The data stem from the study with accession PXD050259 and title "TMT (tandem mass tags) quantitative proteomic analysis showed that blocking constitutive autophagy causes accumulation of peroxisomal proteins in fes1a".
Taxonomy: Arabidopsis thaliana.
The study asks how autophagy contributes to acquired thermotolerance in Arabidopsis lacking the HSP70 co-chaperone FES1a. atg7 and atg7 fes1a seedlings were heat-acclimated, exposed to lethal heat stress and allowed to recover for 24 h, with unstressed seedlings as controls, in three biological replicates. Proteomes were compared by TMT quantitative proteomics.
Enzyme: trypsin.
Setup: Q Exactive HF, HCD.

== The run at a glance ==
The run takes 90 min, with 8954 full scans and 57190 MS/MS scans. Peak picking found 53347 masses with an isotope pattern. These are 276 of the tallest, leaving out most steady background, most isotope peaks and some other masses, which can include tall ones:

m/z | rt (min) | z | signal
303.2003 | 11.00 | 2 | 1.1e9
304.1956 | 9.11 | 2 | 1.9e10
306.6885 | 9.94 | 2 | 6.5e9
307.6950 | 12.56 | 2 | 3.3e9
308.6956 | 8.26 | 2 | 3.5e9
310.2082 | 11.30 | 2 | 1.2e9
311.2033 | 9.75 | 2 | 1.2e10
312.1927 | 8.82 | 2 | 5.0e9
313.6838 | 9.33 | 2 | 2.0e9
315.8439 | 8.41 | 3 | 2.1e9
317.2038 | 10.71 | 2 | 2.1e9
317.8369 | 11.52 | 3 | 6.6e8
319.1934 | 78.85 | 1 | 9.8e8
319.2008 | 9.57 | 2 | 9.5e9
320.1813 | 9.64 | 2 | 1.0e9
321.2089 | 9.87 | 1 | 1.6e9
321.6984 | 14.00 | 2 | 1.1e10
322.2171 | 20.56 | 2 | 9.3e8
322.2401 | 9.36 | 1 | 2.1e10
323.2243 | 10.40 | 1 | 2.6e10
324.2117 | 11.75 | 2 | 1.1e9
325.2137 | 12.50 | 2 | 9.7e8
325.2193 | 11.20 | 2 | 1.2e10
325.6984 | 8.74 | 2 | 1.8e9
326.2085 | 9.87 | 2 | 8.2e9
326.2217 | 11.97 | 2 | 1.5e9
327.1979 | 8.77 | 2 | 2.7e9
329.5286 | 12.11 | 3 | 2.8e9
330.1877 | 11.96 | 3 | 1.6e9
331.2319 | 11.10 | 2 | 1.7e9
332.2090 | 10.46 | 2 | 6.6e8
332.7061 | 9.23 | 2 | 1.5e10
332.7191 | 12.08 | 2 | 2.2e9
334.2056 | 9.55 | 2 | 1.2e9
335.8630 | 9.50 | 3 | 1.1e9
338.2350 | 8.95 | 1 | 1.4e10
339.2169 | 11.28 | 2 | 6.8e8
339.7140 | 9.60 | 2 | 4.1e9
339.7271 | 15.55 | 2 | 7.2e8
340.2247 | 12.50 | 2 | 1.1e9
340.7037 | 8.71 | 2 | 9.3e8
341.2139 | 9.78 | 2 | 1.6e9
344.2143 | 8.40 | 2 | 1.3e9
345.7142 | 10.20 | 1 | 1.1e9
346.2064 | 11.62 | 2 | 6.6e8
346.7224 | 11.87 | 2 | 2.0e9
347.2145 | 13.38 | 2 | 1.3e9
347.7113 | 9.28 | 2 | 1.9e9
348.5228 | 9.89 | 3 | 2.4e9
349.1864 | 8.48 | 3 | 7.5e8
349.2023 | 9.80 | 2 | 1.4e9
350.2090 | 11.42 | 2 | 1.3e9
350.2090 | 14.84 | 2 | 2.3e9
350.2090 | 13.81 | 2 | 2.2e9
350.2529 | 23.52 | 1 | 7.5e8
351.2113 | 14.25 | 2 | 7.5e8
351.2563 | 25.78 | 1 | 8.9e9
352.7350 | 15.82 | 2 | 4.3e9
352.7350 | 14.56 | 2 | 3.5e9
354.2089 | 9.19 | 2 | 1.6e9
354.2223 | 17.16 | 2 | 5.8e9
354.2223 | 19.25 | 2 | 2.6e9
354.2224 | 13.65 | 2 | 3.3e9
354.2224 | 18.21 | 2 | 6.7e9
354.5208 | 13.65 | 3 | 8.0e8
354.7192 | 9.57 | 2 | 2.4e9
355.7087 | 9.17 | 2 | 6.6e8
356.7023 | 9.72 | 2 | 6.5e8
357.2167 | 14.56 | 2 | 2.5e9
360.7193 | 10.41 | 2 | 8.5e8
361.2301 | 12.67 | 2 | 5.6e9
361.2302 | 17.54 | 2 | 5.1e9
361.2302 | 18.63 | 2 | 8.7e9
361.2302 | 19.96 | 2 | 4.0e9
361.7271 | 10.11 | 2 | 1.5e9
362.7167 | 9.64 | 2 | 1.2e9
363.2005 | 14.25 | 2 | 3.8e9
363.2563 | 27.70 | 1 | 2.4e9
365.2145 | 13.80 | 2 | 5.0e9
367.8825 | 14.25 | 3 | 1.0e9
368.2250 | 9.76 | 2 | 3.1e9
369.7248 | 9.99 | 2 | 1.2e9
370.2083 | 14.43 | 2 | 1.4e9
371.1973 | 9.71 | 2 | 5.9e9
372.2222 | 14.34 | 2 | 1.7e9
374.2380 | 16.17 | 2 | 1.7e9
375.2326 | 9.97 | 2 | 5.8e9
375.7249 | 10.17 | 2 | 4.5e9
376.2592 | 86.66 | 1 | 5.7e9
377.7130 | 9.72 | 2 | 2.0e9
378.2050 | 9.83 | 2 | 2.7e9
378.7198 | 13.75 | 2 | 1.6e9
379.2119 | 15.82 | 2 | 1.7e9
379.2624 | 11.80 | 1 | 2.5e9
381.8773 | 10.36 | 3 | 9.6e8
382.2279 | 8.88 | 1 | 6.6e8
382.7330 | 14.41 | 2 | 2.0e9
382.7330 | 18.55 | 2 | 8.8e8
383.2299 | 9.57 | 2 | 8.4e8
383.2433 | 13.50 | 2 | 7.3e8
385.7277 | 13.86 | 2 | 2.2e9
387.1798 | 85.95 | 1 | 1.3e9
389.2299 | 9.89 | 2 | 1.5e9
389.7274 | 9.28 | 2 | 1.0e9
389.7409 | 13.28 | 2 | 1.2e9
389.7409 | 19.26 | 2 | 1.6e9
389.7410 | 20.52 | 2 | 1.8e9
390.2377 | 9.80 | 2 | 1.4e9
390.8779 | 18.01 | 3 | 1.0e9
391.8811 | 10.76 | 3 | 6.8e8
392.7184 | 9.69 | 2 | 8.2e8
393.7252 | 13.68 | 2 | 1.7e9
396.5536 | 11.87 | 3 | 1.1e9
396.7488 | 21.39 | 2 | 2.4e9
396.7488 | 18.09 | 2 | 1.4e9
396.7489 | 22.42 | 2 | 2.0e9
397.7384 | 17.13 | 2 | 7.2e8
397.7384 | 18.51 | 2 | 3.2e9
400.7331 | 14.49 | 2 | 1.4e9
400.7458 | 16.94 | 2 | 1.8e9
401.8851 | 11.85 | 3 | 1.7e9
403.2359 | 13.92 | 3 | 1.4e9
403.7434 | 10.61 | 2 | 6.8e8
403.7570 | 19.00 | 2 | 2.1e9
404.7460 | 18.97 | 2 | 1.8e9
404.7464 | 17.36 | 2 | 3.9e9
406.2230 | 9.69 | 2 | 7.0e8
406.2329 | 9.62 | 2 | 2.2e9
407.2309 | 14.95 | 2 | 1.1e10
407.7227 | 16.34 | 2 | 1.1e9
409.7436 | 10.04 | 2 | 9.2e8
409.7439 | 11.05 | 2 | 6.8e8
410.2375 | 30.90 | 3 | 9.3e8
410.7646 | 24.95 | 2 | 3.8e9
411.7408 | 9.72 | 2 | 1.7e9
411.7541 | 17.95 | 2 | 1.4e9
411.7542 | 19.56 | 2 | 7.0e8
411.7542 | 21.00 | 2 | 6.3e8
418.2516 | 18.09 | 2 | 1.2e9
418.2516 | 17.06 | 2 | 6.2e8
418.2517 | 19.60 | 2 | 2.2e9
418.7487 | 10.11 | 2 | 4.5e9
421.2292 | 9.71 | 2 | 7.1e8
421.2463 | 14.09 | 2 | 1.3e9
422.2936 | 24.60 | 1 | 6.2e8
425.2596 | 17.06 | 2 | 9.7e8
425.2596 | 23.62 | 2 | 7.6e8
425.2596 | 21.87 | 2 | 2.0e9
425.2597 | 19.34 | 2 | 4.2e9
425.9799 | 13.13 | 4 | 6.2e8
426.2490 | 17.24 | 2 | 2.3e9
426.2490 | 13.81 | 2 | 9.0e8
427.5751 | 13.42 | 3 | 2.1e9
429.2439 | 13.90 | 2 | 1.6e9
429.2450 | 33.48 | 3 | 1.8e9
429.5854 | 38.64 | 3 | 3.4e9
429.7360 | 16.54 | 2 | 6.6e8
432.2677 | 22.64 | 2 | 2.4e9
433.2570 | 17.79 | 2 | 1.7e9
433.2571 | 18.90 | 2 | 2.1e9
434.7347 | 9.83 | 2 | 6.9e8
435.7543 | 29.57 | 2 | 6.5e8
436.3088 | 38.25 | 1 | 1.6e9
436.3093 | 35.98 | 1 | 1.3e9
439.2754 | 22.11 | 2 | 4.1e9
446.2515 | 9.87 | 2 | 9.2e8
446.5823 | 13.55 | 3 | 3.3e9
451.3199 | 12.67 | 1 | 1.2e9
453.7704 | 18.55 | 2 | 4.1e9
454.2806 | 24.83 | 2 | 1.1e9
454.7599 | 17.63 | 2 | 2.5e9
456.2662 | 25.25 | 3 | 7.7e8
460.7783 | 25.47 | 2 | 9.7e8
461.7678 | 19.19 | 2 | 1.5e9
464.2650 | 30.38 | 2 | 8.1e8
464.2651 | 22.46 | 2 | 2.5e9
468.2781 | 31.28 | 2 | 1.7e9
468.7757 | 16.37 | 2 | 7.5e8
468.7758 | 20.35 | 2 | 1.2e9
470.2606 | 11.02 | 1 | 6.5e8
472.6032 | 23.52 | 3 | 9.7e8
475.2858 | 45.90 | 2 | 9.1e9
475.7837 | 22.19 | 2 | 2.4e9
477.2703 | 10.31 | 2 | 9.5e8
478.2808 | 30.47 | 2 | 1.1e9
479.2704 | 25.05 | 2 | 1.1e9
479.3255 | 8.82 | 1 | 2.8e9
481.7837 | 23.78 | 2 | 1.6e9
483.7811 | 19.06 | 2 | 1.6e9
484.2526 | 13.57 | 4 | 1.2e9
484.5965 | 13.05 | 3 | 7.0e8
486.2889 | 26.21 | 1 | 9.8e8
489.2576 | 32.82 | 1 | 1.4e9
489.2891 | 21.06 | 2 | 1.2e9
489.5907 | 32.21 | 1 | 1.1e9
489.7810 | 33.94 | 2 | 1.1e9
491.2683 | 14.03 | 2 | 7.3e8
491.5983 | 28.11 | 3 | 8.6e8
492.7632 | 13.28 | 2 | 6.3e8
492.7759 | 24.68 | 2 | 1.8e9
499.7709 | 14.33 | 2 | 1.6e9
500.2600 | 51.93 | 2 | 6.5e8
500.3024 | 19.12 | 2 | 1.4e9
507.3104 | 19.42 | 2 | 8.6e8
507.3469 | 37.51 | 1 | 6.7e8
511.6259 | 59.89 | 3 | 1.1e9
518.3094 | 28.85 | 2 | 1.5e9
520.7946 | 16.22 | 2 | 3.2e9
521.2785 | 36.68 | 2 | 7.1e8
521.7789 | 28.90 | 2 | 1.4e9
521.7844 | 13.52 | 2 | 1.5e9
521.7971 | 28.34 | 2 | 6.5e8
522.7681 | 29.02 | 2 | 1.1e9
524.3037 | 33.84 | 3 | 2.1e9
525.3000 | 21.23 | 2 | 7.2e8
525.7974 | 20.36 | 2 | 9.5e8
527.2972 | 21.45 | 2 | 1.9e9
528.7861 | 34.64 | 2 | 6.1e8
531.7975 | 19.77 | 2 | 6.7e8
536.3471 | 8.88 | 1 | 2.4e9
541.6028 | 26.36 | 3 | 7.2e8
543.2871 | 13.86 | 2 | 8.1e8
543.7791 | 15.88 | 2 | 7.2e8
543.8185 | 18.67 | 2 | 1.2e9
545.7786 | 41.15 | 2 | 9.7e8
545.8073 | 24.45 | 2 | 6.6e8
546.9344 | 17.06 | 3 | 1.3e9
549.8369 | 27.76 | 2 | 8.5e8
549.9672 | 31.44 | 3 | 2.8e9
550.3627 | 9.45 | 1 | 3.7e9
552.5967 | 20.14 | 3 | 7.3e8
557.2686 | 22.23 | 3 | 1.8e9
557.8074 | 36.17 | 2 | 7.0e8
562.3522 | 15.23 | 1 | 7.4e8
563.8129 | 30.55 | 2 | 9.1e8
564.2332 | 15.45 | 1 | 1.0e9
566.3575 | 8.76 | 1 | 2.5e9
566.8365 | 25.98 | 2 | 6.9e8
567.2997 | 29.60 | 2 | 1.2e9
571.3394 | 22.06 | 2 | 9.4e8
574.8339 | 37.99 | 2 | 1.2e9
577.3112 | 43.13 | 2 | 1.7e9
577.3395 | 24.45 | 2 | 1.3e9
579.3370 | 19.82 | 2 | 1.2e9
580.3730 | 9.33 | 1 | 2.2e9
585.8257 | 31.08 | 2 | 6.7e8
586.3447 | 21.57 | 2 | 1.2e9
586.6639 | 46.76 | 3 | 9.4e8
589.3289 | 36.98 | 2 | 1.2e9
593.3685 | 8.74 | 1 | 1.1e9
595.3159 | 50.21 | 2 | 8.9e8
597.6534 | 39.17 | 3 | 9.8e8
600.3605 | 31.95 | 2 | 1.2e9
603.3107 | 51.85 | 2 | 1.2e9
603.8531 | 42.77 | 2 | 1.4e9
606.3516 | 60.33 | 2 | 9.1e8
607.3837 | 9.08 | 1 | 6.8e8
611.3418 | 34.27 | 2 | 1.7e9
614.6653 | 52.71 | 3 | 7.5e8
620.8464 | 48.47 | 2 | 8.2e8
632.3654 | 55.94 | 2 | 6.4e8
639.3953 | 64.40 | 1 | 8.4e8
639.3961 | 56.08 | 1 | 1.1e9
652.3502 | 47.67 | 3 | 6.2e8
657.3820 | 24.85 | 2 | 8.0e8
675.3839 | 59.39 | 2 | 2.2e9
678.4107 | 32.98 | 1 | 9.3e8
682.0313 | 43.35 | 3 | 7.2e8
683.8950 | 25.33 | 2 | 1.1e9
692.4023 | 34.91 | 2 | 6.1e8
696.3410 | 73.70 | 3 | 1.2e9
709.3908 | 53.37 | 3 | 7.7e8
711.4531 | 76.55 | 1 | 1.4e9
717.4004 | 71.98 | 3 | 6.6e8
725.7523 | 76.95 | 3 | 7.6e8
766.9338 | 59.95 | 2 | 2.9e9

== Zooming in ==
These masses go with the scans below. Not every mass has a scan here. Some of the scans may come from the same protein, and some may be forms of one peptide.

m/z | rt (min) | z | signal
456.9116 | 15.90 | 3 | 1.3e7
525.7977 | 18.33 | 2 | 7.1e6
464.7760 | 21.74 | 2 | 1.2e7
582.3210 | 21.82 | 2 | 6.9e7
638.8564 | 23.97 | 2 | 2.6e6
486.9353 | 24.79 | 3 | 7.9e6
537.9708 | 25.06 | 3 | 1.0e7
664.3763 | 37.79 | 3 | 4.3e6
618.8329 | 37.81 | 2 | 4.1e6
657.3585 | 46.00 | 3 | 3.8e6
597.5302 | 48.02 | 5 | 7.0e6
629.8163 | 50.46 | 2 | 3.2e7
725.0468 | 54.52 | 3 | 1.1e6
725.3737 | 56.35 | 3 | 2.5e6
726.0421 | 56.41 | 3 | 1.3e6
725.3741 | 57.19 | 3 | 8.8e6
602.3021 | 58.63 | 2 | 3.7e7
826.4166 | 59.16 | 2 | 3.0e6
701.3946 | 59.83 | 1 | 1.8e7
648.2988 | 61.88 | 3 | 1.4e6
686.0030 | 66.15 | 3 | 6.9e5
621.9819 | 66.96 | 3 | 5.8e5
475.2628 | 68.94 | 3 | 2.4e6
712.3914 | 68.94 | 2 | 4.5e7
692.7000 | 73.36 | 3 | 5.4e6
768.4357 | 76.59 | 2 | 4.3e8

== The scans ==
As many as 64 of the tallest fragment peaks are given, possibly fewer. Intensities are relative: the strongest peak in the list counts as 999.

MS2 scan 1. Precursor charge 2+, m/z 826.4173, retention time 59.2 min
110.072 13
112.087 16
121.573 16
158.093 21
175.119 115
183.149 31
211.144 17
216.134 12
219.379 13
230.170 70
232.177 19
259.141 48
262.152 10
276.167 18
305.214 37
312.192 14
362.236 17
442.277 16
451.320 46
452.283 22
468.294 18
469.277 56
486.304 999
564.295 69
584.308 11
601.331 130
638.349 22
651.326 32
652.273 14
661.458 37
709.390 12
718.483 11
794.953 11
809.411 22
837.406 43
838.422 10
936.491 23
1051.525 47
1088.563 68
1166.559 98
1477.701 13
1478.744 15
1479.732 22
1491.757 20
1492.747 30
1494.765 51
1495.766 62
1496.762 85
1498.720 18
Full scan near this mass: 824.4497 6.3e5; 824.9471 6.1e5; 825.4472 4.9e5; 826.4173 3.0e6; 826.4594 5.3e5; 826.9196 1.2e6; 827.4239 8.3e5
Possible peptides:
1. [TMTpro]-GSDSWVDDPITR, 0.99
From: hypothetical protein (AT9943_LOCUS7250, A0A7G2E9S6)
Marked peaks:
R-NH3 immonium 112.087
y1-NH3 158.093
y1 175.119
internal-PI-CO 183.149
internal-PI 211.144
y2-NH3 259.141
y2 276.167
intact tag 305.214
internal-PIT 312.192
b1 362.236
y4-H2O 468.294
y4-NH3 469.277
y4 486.304
b3 564.295
y5-NH3 584.308
y5 601.331
b4 651.326
a5 809.411
b5 837.406
b11 1477.701

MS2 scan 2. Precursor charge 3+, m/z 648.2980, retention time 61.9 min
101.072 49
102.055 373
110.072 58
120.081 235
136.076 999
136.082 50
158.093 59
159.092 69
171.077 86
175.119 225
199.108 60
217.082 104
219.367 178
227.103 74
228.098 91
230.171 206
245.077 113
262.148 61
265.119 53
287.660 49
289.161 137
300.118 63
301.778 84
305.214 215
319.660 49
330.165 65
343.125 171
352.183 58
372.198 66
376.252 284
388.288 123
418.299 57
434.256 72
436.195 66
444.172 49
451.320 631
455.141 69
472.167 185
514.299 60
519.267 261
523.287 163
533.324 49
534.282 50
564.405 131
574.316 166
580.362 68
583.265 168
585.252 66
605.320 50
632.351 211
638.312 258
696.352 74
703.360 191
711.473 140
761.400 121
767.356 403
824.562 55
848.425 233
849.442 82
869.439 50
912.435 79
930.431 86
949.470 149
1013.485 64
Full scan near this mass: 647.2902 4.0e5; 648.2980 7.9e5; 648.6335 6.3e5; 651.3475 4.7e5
Possible peptides:
1. [TMTpro]-AM[Oxidation]DEYTSEIFM[Oxidation]GGR, 0.99
From: Inositol-3-phosphate synthase isozyme 2 (IPS2, Q38862)
Marked peaks:
E immonium 102.055
F immonium 120.081
Y immonium 136.076
y1-NH3 158.093
y1 175.119
y3 289.161
intact tag 305.214
internal-SEI 330.165
y4-CH4SO 372.198
b1 376.252
y4 436.195
y5-CH4SO 519.267
b2 523.287
b3-CH4SO 574.316
y5 583.265
y6-CH4SO 632.351
b3 638.312
y6 696.352
b4-CH4SO 703.360
b4 767.356
y8-CH4SO 848.425
y8 912.435
b5 930.431
y9-CH4SO 949.470
y9 1013.485

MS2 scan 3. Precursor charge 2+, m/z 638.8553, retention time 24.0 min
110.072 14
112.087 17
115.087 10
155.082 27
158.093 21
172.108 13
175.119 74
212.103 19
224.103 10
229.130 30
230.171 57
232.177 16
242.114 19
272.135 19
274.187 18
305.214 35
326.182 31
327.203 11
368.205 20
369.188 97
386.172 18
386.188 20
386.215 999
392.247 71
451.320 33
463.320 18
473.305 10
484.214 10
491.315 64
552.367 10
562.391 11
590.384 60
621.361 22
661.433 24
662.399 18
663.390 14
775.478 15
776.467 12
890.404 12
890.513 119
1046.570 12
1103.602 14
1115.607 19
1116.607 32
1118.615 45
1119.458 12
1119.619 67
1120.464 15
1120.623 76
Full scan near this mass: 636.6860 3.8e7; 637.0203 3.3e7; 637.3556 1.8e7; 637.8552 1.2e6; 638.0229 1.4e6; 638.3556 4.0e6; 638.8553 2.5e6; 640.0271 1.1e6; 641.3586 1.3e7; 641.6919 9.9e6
Possible peptides:
1. [TMTpro]-SVVANDPGGR picked at isotope +1, 0.99
From: AP-4 complex subunit mu (AP4M, Q9SB50)
Marked peaks:
R-NH3 immonium 112.087
internal-PG 155.082
y1-NH3 158.093
y1 175.119
internal-PGG 212.103
y3-NH3 272.135
intact tag 305.214
y4-H2O 368.205
y4-NH3 369.188
y4 386.215
b1 392.247
a2 463.320
b2-H2O 473.305
y5-NH3 484.214
b2 491.315
a3 562.391
b3 590.384

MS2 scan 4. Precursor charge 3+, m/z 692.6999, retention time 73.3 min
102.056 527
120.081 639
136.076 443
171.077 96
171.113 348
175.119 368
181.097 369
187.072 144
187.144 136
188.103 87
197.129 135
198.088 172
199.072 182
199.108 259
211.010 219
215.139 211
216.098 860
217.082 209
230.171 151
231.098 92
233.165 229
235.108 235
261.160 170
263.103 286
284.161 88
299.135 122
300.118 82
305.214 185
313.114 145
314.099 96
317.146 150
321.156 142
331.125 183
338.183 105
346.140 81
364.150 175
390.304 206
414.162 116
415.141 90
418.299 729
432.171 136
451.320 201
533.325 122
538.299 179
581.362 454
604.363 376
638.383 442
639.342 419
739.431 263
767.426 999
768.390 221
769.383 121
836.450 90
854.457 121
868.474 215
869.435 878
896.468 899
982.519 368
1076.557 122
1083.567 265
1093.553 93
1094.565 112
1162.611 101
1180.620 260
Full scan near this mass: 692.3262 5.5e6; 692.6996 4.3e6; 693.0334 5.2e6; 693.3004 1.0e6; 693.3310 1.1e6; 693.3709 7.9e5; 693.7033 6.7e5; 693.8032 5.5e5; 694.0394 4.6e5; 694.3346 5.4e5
Possible peptides:
1. [TMTpro]-LYGEEPTLTETSLYR, 0.99
From: Protein PLASTID TRANSCRIPTIONALLY ACTIVE 12, chloroplastic (PTAC12, F4IHY7)
Marked peaks:
E immonium 102.056
Y immonium 136.076
internal-PT-CO 171.113
y1 175.119
internal-PT-H2O 181.097
internal-GE 187.072
internal-TL-CO 187.144
internal-TL-H2O 197.129
internal-PT 199.108
internal-TL 215.139
internal-TE 231.098
intact tag 305.214
y2-NH3 321.156
y2 338.183
a1 390.304
b1 418.299
y4 538.299
b2 581.362
b3 638.383
y5 639.342
a4 739.431
b4 767.426
y6 768.390
a5 868.474
y7 869.435
b5 896.468
y8 982.519
b7-H2O 1076.557
y9 1083.567
b7 1094.565
y10-H2O 1162.611
y10 1180.620

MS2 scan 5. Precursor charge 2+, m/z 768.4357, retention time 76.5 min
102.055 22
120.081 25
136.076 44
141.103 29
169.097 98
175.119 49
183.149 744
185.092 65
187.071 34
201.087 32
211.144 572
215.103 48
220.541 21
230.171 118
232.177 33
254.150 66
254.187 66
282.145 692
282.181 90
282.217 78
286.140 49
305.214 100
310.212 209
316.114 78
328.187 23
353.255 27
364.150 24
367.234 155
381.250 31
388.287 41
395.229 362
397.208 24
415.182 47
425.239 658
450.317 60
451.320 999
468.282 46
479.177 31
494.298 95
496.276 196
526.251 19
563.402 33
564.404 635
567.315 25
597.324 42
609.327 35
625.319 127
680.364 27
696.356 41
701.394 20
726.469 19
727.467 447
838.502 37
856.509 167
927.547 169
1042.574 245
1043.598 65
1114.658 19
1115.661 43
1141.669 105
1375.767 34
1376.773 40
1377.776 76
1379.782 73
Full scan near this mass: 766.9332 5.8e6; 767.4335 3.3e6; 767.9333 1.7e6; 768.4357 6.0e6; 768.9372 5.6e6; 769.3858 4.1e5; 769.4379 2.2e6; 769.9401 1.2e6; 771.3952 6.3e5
Possible peptides:
1. [Acetyl]-AAPIVDAEYLK[TMTpro], 0.99
From: L-ascorbate peroxidase 3 (APX3, Q42564)
Marked peaks:
E immonium 102.055
Y immonium 136.076
internal-AP-CO 141.103
internal-AP 169.097
internal-PI-CO 183.149
b2 185.092
internal-DA 187.071
internal-AE 201.087
internal-PI 211.144
internal-VD 215.103
a3 254.150
b3 282.145
internal-API 282.181
internal-VDA 286.140
intact tag 305.214
internal-PIV 310.212
internal-DAE 316.114
internal-IVD 328.187
internal-AEY 364.150
a4 367.234
internal-APIV 381.250
b4 395.229
internal-VDAE 415.182
internal-PIVD 425.239
y1 451.320
internal-DAEY 479.177
b5 494.298
internal-PIVDA 496.276
y2 564.404
b6 609.327
internal-PIVDAE 625.319
b7 680.364
y3 727.467
y4-H2O 838.502
y4 856.509
y5 927.547
y6 1042.574

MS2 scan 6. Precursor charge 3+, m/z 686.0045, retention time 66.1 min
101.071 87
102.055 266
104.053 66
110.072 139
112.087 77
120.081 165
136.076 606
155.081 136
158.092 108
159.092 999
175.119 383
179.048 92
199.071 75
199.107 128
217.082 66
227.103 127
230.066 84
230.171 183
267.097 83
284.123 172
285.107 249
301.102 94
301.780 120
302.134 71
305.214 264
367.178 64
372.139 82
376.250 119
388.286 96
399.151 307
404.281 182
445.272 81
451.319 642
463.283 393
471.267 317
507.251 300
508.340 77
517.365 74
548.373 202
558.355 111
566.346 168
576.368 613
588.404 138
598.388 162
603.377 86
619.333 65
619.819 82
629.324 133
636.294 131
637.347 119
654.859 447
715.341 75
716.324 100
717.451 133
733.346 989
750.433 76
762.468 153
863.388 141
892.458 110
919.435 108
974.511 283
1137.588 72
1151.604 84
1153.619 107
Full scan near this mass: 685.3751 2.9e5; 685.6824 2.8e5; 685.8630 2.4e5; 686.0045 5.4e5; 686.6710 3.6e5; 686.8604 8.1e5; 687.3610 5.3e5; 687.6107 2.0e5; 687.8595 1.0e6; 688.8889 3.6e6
Possible peptides:
1. [TMTpro]-ASIPGEDYWPEGTSSR, 0.99
From: Protein PLASTID TRANSCRIPTIONALLY ACTIVE 12, chloroplastic (PTAC12, F4IHY7)
Marked peaks:
E immonium 102.055
R-NH3 immonium 112.087
Y immonium 136.076
internal-PG 155.081
y1-NH3 158.092
W immonium 159.092
y1 175.119
internal-PE-CO 199.107
internal-PE 227.103
internal-PGE 284.123
intact tag 305.214
y7²⁺ 367.178
b1 376.250
internal-PGED 399.151
b2-H2O 445.272
b2 463.283
y5 507.251
a3 548.373
b3-H2O 558.355
b3 576.368
y6 636.294
y7-H2O 715.341
y7-NH3 716.324
y7 733.346
y8 919.435
b7 974.511

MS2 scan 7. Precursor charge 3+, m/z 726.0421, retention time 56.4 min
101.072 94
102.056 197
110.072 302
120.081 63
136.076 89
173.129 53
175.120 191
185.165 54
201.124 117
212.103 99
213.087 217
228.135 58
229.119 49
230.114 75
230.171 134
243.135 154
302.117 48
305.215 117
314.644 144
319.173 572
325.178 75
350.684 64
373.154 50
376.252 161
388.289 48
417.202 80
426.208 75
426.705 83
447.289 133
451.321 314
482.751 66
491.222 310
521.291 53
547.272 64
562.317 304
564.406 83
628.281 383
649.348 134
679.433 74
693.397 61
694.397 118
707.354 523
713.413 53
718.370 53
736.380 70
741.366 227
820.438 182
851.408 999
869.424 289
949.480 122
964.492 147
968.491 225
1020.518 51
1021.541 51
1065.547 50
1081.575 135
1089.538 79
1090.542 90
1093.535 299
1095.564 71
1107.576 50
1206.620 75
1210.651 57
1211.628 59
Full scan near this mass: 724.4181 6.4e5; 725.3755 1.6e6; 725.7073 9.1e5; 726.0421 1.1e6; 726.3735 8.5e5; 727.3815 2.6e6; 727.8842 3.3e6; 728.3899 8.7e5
Possible peptides:
1. [TMTpro]-AADSSDLELVQLHGN[Deamidated]GSR picked at isotope +2, 0.90
From: N-(5'-phosphoribosyl)anthranilate isomerase 1, chloroplastic (PAI1, Q42440) (or a close relative)
Marked peaks:
Q immonium 101.072
E immonium 102.056
H immonium 110.072
y1 175.120
internal-DL-CO 201.124
internal-VQ 228.135
internal-DL 229.119
internal-LE 243.135
intact tag 305.215
y6²⁺ 314.644
y3 319.173
b1 376.252
y8-H2O²⁺ 426.208
y8-NH3²⁺ 426.705
b2 447.289
y5 491.222
b3 562.317
y6 628.281
b4 649.348
b5-H2O 718.370
b5 736.380
y7 741.366
b6 851.408
y8 869.424
b7 964.492
y9 968.491
a8 1065.547
y10 1081.575
b8 1093.535
b9 1206.620

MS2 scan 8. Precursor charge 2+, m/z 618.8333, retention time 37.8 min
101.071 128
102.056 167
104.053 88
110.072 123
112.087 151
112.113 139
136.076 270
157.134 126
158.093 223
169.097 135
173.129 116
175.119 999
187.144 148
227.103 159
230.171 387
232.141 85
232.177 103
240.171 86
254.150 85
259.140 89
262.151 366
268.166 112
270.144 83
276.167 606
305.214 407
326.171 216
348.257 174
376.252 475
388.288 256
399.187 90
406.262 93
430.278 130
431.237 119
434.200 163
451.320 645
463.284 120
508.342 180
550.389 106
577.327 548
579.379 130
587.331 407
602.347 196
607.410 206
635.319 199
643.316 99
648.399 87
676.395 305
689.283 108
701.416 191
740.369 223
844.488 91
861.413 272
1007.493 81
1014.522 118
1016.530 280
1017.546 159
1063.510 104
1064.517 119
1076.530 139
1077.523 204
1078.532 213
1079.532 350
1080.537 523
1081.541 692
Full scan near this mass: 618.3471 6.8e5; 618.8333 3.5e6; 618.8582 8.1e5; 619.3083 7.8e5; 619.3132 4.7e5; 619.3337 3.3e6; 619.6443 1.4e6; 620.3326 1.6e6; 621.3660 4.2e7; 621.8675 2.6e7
Possible peptides:
1. [TMTpro]-APEVMETR, 0.95
From: Probable inactive receptor kinase At5g58300 (At5g58300, Q9LVM0)
Marked peaks:
E immonium 102.056
M immonium 104.053
R-NH3 immonium 112.087
y1-NH3 158.093
y1 175.119
y2-NH3 259.140
y2 276.167
intact tag 305.214
internal-PEV 326.171
a1 348.257
b1 376.252
b3 602.347
y5 635.319
b4 701.416
y7 861.413

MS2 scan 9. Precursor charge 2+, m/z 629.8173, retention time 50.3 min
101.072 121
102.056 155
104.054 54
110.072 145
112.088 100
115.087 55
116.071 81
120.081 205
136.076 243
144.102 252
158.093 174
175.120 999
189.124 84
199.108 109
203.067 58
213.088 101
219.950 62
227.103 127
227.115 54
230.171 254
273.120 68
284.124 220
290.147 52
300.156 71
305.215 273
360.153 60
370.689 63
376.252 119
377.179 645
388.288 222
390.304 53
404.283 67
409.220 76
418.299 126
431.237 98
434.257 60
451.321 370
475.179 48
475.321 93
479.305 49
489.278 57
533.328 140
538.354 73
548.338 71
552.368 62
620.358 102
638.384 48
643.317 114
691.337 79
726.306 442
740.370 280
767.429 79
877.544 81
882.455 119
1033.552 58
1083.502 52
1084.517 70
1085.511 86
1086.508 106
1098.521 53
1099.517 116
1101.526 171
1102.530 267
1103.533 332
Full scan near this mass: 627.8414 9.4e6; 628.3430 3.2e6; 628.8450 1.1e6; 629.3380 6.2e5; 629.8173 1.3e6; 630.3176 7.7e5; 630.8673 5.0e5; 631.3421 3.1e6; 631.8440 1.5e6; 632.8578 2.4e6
Possible peptides:
1. [TMTpro]-LDSFDSDR, 0.99
From: AP-4 complex subunit mu (AP4M, Q9SB50)
Marked peaks:
R-NH3 immonium 112.088
F immonium 120.081
y1-NH3 158.093
y1 175.120
y2-NH3 273.120
y2 290.147
intact tag 305.215
y3-NH3 360.153
y3 377.179
a1 390.304
b1 418.299
y4-NH3 475.179
b2 533.328
b3 620.358
y6 726.306
b4 767.429
b5 882.455
b7 1084.517
b7 iso1 1085.511
b7 iso2 1086.508

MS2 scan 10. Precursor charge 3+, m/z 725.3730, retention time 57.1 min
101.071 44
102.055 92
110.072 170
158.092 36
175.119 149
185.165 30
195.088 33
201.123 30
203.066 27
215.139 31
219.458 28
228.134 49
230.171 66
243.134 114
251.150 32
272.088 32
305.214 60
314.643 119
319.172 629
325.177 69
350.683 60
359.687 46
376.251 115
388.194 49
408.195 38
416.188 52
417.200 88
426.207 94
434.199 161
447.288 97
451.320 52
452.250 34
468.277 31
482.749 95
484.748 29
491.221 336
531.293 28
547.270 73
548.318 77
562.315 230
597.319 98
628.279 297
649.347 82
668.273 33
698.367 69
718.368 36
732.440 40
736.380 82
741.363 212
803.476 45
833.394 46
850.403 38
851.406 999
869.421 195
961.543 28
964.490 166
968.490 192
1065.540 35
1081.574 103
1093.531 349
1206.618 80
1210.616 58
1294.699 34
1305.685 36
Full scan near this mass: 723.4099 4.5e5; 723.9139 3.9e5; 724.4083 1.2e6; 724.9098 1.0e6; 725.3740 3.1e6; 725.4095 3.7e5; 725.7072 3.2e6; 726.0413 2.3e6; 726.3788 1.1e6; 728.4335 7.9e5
Possible peptides:
1. [TMTpro]-AADSSDLELVQLHGN[Deamidated]GSR, 0.99
From: N-(5'-phosphoribosyl)anthranilate isomerase 1, chloroplastic (PAI1, Q42440) (or a close relative)
Marked peaks:
Q immonium 101.071
E immonium 102.055
H immonium 110.072
y1-NH3 158.092
y1 175.119
internal-HG 195.088
internal-DS 203.066
internal-LE-CO 215.139
internal-VQ 228.134
internal-LE 243.134
internal-LH 251.150
intact tag 305.214
y6²⁺ 314.643
y3 319.172
b1 376.251
y4-H2O 416.188
y8-H2O²⁺ 426.207
y4 434.199
b2 447.288
y9²⁺ 484.748
y5 491.221
b3 562.315
y6 628.279
b4 649.347
b5-H2O 718.368
b5 736.380
y7 741.363
b6-H2O 833.394
b6 851.406
y8 869.421
b7 964.490
y9 968.490
a8 1065.540
y10 1081.574
b8 1093.531
b9 1206.618
y11 1210.616
b10 1305.685

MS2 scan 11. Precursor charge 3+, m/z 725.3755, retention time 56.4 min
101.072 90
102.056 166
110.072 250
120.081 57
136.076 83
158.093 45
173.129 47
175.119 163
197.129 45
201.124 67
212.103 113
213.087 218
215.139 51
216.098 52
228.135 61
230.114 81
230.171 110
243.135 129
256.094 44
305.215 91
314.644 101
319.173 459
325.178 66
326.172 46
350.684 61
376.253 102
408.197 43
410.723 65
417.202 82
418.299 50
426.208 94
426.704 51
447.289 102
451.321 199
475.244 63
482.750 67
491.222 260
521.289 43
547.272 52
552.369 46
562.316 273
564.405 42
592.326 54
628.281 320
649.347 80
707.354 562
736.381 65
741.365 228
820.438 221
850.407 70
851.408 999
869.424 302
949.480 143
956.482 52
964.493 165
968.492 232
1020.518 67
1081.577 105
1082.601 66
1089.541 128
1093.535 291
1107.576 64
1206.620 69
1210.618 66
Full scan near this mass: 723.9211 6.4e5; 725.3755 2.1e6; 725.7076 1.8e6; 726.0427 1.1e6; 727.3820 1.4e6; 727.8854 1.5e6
Same precursor as scan 10. Recurring here: scan 10's y5, y6, y6²⁺, y7, y8, y9, y10 and y11.
Possible peptides:
1. [TMTpro]-AADSSDLELVQLHGN[Deamidated]GSR, 0.99
From: N-(5'-phosphoribosyl)anthranilate isomerase 1, chloroplastic (PAI1, Q42440) (or a close relative)
Marked peaks:
Q immonium 101.072
E immonium 102.056
H immonium 110.072
y1-NH3 158.093
y1 175.119
internal-LE-CO 215.139
internal-VQ 228.135
internal-LE 243.135
intact tag 305.215
y6²⁺ 314.644
y3 319.173
b1 376.253
y8-H2O²⁺ 426.208
y8-NH3²⁺ 426.704
b2 447.289
y5 491.222
b3 562.316
y6 628.281
b4 649.347
b5 736.381
y7 741.365
b6 851.408
y8 869.424
b7 964.493
y9 968.492
y10 1081.577
b8 1093.535
b9 1206.620
y11 1210.618

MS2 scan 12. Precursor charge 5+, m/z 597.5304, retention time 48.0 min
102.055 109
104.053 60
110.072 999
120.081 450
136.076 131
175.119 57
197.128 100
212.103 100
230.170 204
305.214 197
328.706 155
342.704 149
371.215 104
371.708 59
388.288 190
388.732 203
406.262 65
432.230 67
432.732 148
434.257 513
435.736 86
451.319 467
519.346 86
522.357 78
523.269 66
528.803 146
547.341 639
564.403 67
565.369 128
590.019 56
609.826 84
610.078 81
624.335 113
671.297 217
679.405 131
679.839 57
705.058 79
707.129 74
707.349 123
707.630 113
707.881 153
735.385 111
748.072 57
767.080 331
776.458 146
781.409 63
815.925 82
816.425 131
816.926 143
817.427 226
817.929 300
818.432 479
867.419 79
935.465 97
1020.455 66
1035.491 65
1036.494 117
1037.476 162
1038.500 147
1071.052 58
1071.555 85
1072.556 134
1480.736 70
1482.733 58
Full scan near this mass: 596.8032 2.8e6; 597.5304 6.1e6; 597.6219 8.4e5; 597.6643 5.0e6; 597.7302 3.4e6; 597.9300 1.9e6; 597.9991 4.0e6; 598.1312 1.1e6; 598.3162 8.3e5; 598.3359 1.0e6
Possible peptides:
1. [TMTpro]-ELHGESEEERVK[TMTpro]EEEIK[TMTpro] picked at isotope +1, 0.99
From: Rubisco accumulation factor 1.1, chloroplastic (RAF1.1, Q9LKR8)
Marked peaks:
E immonium 102.055
H immonium 110.072
intact tag 305.214
b3²⁺ 342.704
b4²⁺ 371.215
a1 406.262
b1 434.257
b5²⁺ 435.736
y1 451.319
a2 519.346
b2 547.341
y2 564.403
y9³⁺ 590.019
y12³⁺ 705.058
y13³⁺ 748.072
y14³⁺ 767.080
b13-NH3²⁺ 1072.556

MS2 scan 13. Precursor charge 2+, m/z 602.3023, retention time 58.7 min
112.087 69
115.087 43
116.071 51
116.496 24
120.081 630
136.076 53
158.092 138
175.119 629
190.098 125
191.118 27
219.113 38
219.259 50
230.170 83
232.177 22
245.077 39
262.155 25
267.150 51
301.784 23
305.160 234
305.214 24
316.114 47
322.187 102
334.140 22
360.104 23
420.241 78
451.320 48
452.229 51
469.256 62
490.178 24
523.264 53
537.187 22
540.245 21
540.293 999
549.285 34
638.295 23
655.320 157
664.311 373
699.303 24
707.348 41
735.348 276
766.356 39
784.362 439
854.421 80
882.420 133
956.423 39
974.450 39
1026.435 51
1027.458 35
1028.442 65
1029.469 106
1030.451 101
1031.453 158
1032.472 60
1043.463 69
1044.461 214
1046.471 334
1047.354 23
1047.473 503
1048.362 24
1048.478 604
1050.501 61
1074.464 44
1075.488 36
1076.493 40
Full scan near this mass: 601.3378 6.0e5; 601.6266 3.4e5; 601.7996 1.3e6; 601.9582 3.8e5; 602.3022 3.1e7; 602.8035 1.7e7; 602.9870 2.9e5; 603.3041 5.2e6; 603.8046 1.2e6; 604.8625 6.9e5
Possible peptides:
1. [TMTpro]-DEDAFFR, 0.99
From: L-ascorbate peroxidase 3 (APX3, Q42564)
Marked peaks:
R-NH3 immonium 112.087
F immonium 120.081
y1-NH3 158.092
y1 175.119
internal-AF-CO 191.118
internal-AF 219.113
internal-ED 245.077
y2-NH3 305.160
intact tag 305.214
internal-EDA 316.114
y2 322.187
internal-DAF 334.140
b1 420.241
y3-NH3 452.229
y3 469.256
y4-NH3 523.264
y4 540.293
b2 549.285
y5-NH3 638.295
y5 655.320
b3 664.311
a4 707.348
b4 735.348
y6-H2O 766.356
y6 784.362
a5 854.421
b5 882.420

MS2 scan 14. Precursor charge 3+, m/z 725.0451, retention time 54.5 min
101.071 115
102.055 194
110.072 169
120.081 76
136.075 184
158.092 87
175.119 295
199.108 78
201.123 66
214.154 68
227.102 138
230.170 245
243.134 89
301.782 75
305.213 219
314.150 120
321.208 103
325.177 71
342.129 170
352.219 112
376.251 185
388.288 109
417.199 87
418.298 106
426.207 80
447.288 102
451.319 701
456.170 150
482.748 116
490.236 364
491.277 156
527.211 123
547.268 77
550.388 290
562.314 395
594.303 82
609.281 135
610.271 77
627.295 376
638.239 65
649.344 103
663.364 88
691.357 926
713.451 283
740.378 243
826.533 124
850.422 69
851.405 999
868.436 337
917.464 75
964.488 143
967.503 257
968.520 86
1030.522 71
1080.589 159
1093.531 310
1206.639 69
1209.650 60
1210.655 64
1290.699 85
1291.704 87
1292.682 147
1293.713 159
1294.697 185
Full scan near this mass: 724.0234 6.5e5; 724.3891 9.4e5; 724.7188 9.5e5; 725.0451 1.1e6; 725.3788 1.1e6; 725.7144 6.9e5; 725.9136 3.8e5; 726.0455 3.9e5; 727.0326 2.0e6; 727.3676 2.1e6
Compared with scan 10, the neutral mass is about 0.98 Da lighter. The peaks in common include scan 10's b1, b2, b3, b4, b6, b7, b8 and y1. Shifted by that mass, divided by the ion's charge: that scan's y5 to 490.236, y6 to 627.295, y6²⁺ to 314.150, y7 to 740.378, y8 to 868.436.
Possible peptides:
1. [TMTpro]-AADSSDLELVQLHGNGSR, 0.99
From: N-(5'-phosphoribosyl)anthranilate isomerase 1, chloroplastic (PAI1, Q42440) (or a close relative)
Marked peaks:
Q immonium 101.071
E immonium 102.055
H immonium 110.072
y1-NH3 158.092
y1 175.119
internal-LE 243.134
intact tag 305.213
y6²⁺ 314.150
b1 376.251
y8-NH3²⁺ 426.207
b2 447.288
y5 490.236
b3 562.314
y6-H2O 609.281
y6-NH3 610.271
y6 627.295
b4 649.344
y7 740.378
y8-H2O 850.422
b6 851.405
y8 868.436
b7 964.488
y9 967.503
y10 1080.589
b8 1093.531

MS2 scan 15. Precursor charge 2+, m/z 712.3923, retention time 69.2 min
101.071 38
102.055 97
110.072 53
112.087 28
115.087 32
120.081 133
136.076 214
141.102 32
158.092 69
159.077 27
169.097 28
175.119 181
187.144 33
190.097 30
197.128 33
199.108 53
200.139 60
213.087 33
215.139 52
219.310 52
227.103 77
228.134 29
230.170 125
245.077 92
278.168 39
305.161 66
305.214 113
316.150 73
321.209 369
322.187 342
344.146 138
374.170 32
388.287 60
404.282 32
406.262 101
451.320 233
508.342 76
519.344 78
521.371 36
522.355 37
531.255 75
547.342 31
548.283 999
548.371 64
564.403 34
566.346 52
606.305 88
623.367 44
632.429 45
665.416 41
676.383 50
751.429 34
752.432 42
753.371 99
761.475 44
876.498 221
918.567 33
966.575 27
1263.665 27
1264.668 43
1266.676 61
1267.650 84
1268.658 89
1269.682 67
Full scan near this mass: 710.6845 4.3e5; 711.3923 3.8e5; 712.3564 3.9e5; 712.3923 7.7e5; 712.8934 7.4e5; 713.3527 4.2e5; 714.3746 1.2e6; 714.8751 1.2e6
Possible peptides:
1. [TMTpro]-TLLEDPEFR, 0.99
From: L-ascorbate peroxidase 3 (APX3, Q42564)
Marked peaks:
E immonium 102.055
R-NH3 immonium 112.087
F immonium 120.081
y1-NH3 158.092
y1 175.119
internal-PE-CO 199.108
internal-DP 213.087
internal-PE 227.103
internal-ED 245.077
y2-NH3 305.161
intact tag 305.214
y2 322.187
internal-PEF 374.170
b1 406.262
b2 519.344
y4-NH3 531.255
y4 548.283
b3 632.429
b4 761.475
b5 876.498

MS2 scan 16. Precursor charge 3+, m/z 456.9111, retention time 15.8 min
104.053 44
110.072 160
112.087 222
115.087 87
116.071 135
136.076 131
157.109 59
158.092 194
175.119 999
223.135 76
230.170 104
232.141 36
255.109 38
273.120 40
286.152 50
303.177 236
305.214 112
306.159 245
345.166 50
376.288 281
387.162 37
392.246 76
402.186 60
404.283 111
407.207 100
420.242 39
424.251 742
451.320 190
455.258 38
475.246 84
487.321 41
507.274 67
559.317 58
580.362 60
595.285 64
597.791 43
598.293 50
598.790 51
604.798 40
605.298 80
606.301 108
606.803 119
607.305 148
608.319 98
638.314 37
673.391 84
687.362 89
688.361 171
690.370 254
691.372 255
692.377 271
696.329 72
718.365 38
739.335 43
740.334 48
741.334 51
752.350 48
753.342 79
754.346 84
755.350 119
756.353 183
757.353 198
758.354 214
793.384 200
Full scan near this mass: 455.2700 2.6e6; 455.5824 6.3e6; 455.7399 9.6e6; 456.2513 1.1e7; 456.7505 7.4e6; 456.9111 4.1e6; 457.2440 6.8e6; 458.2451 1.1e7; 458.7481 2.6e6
Possible peptides:
1. [TMTpro]-DRPTYEQR, 0.99
From: Ubiquitin-conjugating enzyme E2 5 (UBC5, P42749)
Marked peaks:
R-NH3 immonium 112.087
Y immonium 136.076
y1-H2O 157.109
y1-NH3 158.092
y1 175.119
y2-NH3 286.152
y2 303.177
intact tag 305.214
a1 392.246
b1 420.242
y7²⁺ 475.246
b2-NH3 559.317
y4 595.285
b3 673.391
y5 696.329
y6 793.384

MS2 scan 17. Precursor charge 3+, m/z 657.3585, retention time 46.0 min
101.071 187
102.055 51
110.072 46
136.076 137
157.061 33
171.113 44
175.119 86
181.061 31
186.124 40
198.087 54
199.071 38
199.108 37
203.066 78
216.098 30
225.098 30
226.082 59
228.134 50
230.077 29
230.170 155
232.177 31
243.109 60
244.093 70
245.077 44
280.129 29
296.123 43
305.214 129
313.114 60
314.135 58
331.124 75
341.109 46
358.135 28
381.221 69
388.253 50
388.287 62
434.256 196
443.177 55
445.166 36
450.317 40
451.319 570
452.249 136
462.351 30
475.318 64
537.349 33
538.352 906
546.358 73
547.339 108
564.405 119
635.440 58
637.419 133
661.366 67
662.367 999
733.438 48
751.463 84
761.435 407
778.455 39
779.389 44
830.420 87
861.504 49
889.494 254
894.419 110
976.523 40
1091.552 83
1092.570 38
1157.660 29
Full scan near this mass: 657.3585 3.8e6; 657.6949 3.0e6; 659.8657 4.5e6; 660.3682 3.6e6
Possible peptides:
1. [TMTpro]-ELDVQSDQNVSK[TMTpro], 0.99
From: hypothetical protein (AT9943_LOCUS18768, A0A7G2F6F4)
Marked peaks:
Q immonium 101.071
E immonium 102.055
internal-QS-H2O 198.087
internal-SD 203.066
internal-QS 216.098
internal-VQ 228.134
internal-QN 243.109
internal-DQ 244.093
intact tag 305.214
internal-QSD-H2O 313.114
internal-QSD 331.124
internal-DQN 358.135
b1 434.256
internal-SDQN 445.166
y1 451.319
y2 538.352
b2 547.339
y3 637.419
b3 662.367
a4 733.438
y4 751.463
b4 761.435
y5-H2O 861.504
b5 889.494
b6 976.523
b7 1091.552

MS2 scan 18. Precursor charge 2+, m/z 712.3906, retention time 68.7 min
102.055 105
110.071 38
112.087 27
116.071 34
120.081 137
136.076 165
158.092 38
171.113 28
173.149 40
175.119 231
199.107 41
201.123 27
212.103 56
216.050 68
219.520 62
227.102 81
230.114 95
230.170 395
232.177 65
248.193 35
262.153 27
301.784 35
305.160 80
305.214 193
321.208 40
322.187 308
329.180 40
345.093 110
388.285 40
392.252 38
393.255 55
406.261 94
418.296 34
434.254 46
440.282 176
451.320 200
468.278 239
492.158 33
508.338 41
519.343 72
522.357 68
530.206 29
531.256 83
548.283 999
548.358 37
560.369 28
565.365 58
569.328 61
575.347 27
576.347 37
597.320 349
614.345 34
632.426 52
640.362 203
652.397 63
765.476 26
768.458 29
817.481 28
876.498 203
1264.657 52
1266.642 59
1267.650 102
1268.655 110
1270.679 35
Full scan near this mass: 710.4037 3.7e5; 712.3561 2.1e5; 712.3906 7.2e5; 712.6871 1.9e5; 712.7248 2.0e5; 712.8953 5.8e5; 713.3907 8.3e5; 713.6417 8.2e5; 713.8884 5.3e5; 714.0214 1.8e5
Same precursor as scan 15. Shared peaks include that scan's b1, b2, b3, b5, y1, y2 and y4.
Possible peptides:
1. [TMTpro]-TLLEDPEFR, 0.98
From: L-ascorbate peroxidase 3 (APX3, Q42564)
Marked peaks:
E immonium 102.055
R-NH3 immonium 112.087
F immonium 120.081
y1-NH3 158.092
y1 175.119
y2-NH3 305.160
intact tag 305.214
y2 322.187
b1 406.261
b2 519.343
y4-NH3 531.256
y4 548.283
b3 632.426
b5 876.498

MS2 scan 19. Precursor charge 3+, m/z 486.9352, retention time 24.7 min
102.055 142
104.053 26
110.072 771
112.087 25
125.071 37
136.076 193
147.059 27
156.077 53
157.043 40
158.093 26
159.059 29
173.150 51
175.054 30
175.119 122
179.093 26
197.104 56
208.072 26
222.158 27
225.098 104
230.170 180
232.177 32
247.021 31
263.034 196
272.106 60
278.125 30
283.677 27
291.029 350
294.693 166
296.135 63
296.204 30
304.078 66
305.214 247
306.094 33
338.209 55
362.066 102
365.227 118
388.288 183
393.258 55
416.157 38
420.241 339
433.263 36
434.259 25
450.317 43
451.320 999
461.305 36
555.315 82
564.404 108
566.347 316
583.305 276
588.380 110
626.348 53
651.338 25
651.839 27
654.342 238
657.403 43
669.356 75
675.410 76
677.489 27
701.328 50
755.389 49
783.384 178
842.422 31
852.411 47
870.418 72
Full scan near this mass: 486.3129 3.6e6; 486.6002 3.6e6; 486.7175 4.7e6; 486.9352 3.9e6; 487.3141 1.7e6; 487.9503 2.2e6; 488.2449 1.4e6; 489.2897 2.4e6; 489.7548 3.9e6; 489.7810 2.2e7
Possible peptides:
1. [TMTpro]-DYAESHK[TMTpro] picked at isotope +1, 0.98
From: L-ascorbate peroxidase 3 (APX3, Q42564)
Marked peaks:
E immonium 102.055
H immonium 110.072
Y immonium 136.076
internal-SH-CO 197.104
internal-SH 225.098
y2²⁺ 294.693
intact tag 305.214
y3²⁺ 338.209
b1 420.241
y1 451.320
a2 555.315
b2 583.305
y2 588.380
a3 626.348
b3 654.342
y3-H2O 657.403
y3 675.410
a4 755.389
b4 783.384
a5 842.422
b5-H2O 852.411
b5 870.418

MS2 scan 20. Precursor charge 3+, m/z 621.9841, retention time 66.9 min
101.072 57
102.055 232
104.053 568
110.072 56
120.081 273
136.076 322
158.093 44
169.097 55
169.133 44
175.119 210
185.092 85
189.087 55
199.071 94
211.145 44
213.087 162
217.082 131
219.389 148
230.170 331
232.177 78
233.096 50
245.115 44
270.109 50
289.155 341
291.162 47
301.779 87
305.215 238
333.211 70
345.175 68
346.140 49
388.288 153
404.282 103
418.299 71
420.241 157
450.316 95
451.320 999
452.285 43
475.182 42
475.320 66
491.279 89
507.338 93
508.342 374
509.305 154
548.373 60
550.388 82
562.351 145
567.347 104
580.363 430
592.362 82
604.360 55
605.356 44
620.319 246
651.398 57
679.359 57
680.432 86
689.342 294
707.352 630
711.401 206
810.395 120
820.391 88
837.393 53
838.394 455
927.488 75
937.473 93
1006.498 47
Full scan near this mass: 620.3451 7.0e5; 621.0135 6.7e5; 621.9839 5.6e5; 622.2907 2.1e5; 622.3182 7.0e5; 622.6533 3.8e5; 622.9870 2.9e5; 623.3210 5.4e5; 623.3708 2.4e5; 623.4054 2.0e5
Possible peptides:
1. [TMTpro]-DAESMVSEMEK[TMTpro], 0.99
From: Pentatricopeptide repeat-containing protein At5g42310, chloroplastic (CRP1, Q8L844)
Marked peaks:
E immonium 102.055
M immonium 104.053
internal-ES-CO 189.087
internal-ES-H2O 199.071
internal-ES 217.082
intact tag 305.215
b1 420.241
y1 451.320
b2 491.279
y2-H2O 562.351
y2 580.363
b3 620.319
a4 679.359
b4-H2O 689.342
b4 707.352
y3 711.401
a5 810.395
b5-H2O 820.391
b5 838.394
y5 927.488
b6 937.473

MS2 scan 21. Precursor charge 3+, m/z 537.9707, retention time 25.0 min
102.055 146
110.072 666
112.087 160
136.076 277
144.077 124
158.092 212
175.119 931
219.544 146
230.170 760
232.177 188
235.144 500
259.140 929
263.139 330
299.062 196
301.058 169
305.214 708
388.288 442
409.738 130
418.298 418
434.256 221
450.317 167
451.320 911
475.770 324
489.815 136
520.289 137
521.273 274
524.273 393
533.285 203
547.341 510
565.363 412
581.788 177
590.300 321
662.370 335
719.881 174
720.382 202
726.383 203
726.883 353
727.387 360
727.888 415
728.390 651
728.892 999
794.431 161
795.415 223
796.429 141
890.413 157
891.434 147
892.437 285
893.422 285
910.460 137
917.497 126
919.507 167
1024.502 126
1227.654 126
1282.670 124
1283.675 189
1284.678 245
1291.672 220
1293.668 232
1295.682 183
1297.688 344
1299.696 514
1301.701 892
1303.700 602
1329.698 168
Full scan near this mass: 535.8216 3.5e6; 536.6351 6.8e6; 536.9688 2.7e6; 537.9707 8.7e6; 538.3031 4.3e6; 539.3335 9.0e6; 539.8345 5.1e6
Possible peptides:
1. [TMTpro]-IEDRNDNK[TMTpro], 0.99
From: UDP-glycosyltransferase 88A1 (UGT88A1, Q9LK73)
Marked peaks:
E immonium 102.055
R-NH3 immonium 112.087
intact tag 305.214
b4²⁺ 409.738
b1 418.298
y1 451.320
y5²⁺ 475.770
b6²⁺ 524.273
y6²⁺ 533.285
b2 547.341
y2 565.363
b3 662.370
y4 794.431

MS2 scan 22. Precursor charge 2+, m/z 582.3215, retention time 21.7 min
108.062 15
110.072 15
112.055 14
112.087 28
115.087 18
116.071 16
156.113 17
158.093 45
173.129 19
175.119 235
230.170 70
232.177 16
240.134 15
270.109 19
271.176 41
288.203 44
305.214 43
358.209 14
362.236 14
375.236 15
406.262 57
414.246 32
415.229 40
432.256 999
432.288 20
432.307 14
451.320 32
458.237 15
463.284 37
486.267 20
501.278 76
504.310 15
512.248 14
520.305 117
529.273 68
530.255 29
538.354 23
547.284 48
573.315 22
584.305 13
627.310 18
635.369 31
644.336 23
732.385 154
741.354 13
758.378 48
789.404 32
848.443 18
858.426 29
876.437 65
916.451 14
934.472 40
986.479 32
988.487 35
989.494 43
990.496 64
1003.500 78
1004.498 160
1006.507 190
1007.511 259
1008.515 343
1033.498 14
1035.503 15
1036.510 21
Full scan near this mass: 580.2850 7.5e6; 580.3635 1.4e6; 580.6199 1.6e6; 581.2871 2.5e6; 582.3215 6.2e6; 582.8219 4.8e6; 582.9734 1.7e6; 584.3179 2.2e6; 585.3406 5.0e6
Possible peptides:
1. [TMTpro]-TGGPN[Deamidated]GSIR, 0.99
From: L-ascorbate peroxidase 3 (APX3, Q42564)
Marked peaks:
R-NH3 immonium 112.087
y1-NH3 158.093
y1 175.119
internal-GPN[Deamidated] 270.109
y2-NH3 271.176
y2 288.203
intact tag 305.214
y3-NH3 358.209
y3 375.236
b1 406.262
y4-H2O 414.246
y4-NH3 415.229
y4 432.256
b2 463.284
b3 520.305
y5-H2O 529.273
y5-NH3 530.255
y5 547.284
prec-H2O²⁺ 573.315
y6-NH3 627.310
y6 644.336
b5 732.385
y8-NH3 741.354
y8 758.378
b6 789.404
a7 848.443
b7-H2O 858.426
b7 876.437

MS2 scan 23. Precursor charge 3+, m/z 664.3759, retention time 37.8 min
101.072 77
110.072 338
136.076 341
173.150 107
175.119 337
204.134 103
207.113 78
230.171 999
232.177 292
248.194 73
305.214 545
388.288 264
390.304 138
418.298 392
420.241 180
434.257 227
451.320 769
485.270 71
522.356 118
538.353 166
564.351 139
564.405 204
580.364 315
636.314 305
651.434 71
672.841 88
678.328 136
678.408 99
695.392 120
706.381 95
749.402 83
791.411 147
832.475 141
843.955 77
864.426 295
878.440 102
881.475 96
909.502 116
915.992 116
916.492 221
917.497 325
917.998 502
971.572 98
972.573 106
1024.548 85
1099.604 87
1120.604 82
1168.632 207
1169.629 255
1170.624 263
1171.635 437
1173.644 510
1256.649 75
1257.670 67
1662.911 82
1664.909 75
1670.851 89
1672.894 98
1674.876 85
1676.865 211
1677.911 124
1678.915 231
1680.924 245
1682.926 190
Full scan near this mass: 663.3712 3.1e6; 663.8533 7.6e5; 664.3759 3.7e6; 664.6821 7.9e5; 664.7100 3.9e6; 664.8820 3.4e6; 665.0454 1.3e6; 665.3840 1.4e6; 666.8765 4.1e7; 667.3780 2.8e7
Possible peptides:
1. [TMTpro]-ESDLDK[TMTpro]DEK[TMTpro], 0.99
From: Protein IQ-DOMAIN 29 (IQD29, A0A1P8B0B7)
Marked peaks:
intact tag 305.214
b1 434.257
y1 451.320
y4²⁺ 564.351
y2 580.364
b3 636.314
y6²⁺ 678.408
y3 695.392
b7²⁺ 706.381
b4 749.402
b5 864.426

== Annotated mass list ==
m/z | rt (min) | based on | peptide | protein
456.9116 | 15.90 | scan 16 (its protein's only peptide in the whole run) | [TMTpro]-DRPTYEQR | UBC5 (rests on one peptide)
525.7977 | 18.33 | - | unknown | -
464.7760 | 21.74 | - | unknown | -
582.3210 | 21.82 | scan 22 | [TMTpro]-TGGPN[Deamidated]GSIR | APX3
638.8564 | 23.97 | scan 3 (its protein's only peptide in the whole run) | [TMTpro]-SVVANDPGGR picked at isotope +1 | AP4M (rests on one peptide)
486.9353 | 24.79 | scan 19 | [TMTpro]-DYAESHK[TMTpro] picked at isotope +1 | APX3
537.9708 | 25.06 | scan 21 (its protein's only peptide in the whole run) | [TMTpro]-IEDRNDNK[TMTpro] | UGT88A1 (rests on one peptide)
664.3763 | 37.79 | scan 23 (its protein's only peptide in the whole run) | [TMTpro]-ESDLDK[TMTpro]DEK[TMTpro] | IQD29 (rests on one peptide)
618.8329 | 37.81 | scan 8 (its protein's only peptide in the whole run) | [TMTpro]-APEVMETR | At5g58300 (rests on one peptide)
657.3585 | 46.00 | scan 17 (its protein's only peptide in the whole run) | [TMTpro]-ELDVQSDQNVSK[TMTpro] | hypothetical protein (A0A7G2F6F4) (rests on one peptide)
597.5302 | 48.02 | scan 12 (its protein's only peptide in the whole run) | [TMTpro]-ELHGESEEERVK[TMTpro]EEEIK[TMTpro] picked at isotope +1 | RAF1.1 (rests on one peptide)
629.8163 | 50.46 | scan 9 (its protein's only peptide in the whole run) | [TMTpro]-LDSFDSDR | AP4M (rests on one peptide)
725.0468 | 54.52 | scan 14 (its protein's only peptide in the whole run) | [TMTpro]-AADSSDLELVQLHGNGSR | PAI1 (or a close relative) (rests on one peptide)
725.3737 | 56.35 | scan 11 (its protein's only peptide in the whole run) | [TMTpro]-AADSSDLELVQLHGN[Deamidated]GSR | PAI1 (or a close relative) (rests on one peptide)
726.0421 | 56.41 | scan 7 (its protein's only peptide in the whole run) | [TMTpro]-AADSSDLELVQLHGN[Deamidated]GSR picked at isotope +2 | PAI1 (or a close relative) (rests on one peptide)
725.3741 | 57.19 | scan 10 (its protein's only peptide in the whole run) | [TMTpro]-AADSSDLELVQLHGN[Deamidated]GSR | PAI1 (or a close relative) (rests on one peptide)
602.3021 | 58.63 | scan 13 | [TMTpro]-DEDAFFR | APX3
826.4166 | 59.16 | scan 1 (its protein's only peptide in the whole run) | [TMTpro]-GSDSWVDDPITR | hypothetical protein (A0A7G2E9S6) (rests on one peptide)
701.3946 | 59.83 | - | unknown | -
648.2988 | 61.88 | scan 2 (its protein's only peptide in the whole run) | [TMTpro]-AM[Oxidation]DEYTSEIFM[Oxidation]GGR | IPS2 (rests on one peptide)
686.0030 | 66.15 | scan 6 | [TMTpro]-ASIPGEDYWPEGTSSR | PTAC12
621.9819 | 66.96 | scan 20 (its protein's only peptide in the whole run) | [TMTpro]-DAESMVSEMEK[TMTpro] | CRP1 (rests on one peptide)
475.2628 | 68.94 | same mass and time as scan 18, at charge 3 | [TMTpro]-TLLEDPEFR | APX3
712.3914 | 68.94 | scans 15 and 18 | [TMTpro]-TLLEDPEFR | APX3
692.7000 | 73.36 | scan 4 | [TMTpro]-LYGEEPTLTETSLYR | PTAC12
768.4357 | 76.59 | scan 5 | [Acetyl]-AAPIVDAEYLK[TMTpro] | APX3

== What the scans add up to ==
- Scans 3 and 9: 2 peptides of AP-4 complex subunit mu (AP4M, Q9SB50). These scans cover residues 173-182 and 267-274 of its 451 residues.
- Scans 4 and 6: 2 peptides of Protein PLASTID TRANSCRIPTIONALLY ACTIVE 12, chloroplastic (PTAC12, F4IHY7). These scans cover residues 106-121 and 269-283 of its 527 residues.
- Scans 5, 13, 15, 18, 19 and 22: 5 peptides of L-ascorbate peroxidase 3 (APX3, Q42564). These scans cover residues 2-12, 51-59, 207-215 and 224-237 of its 287 residues.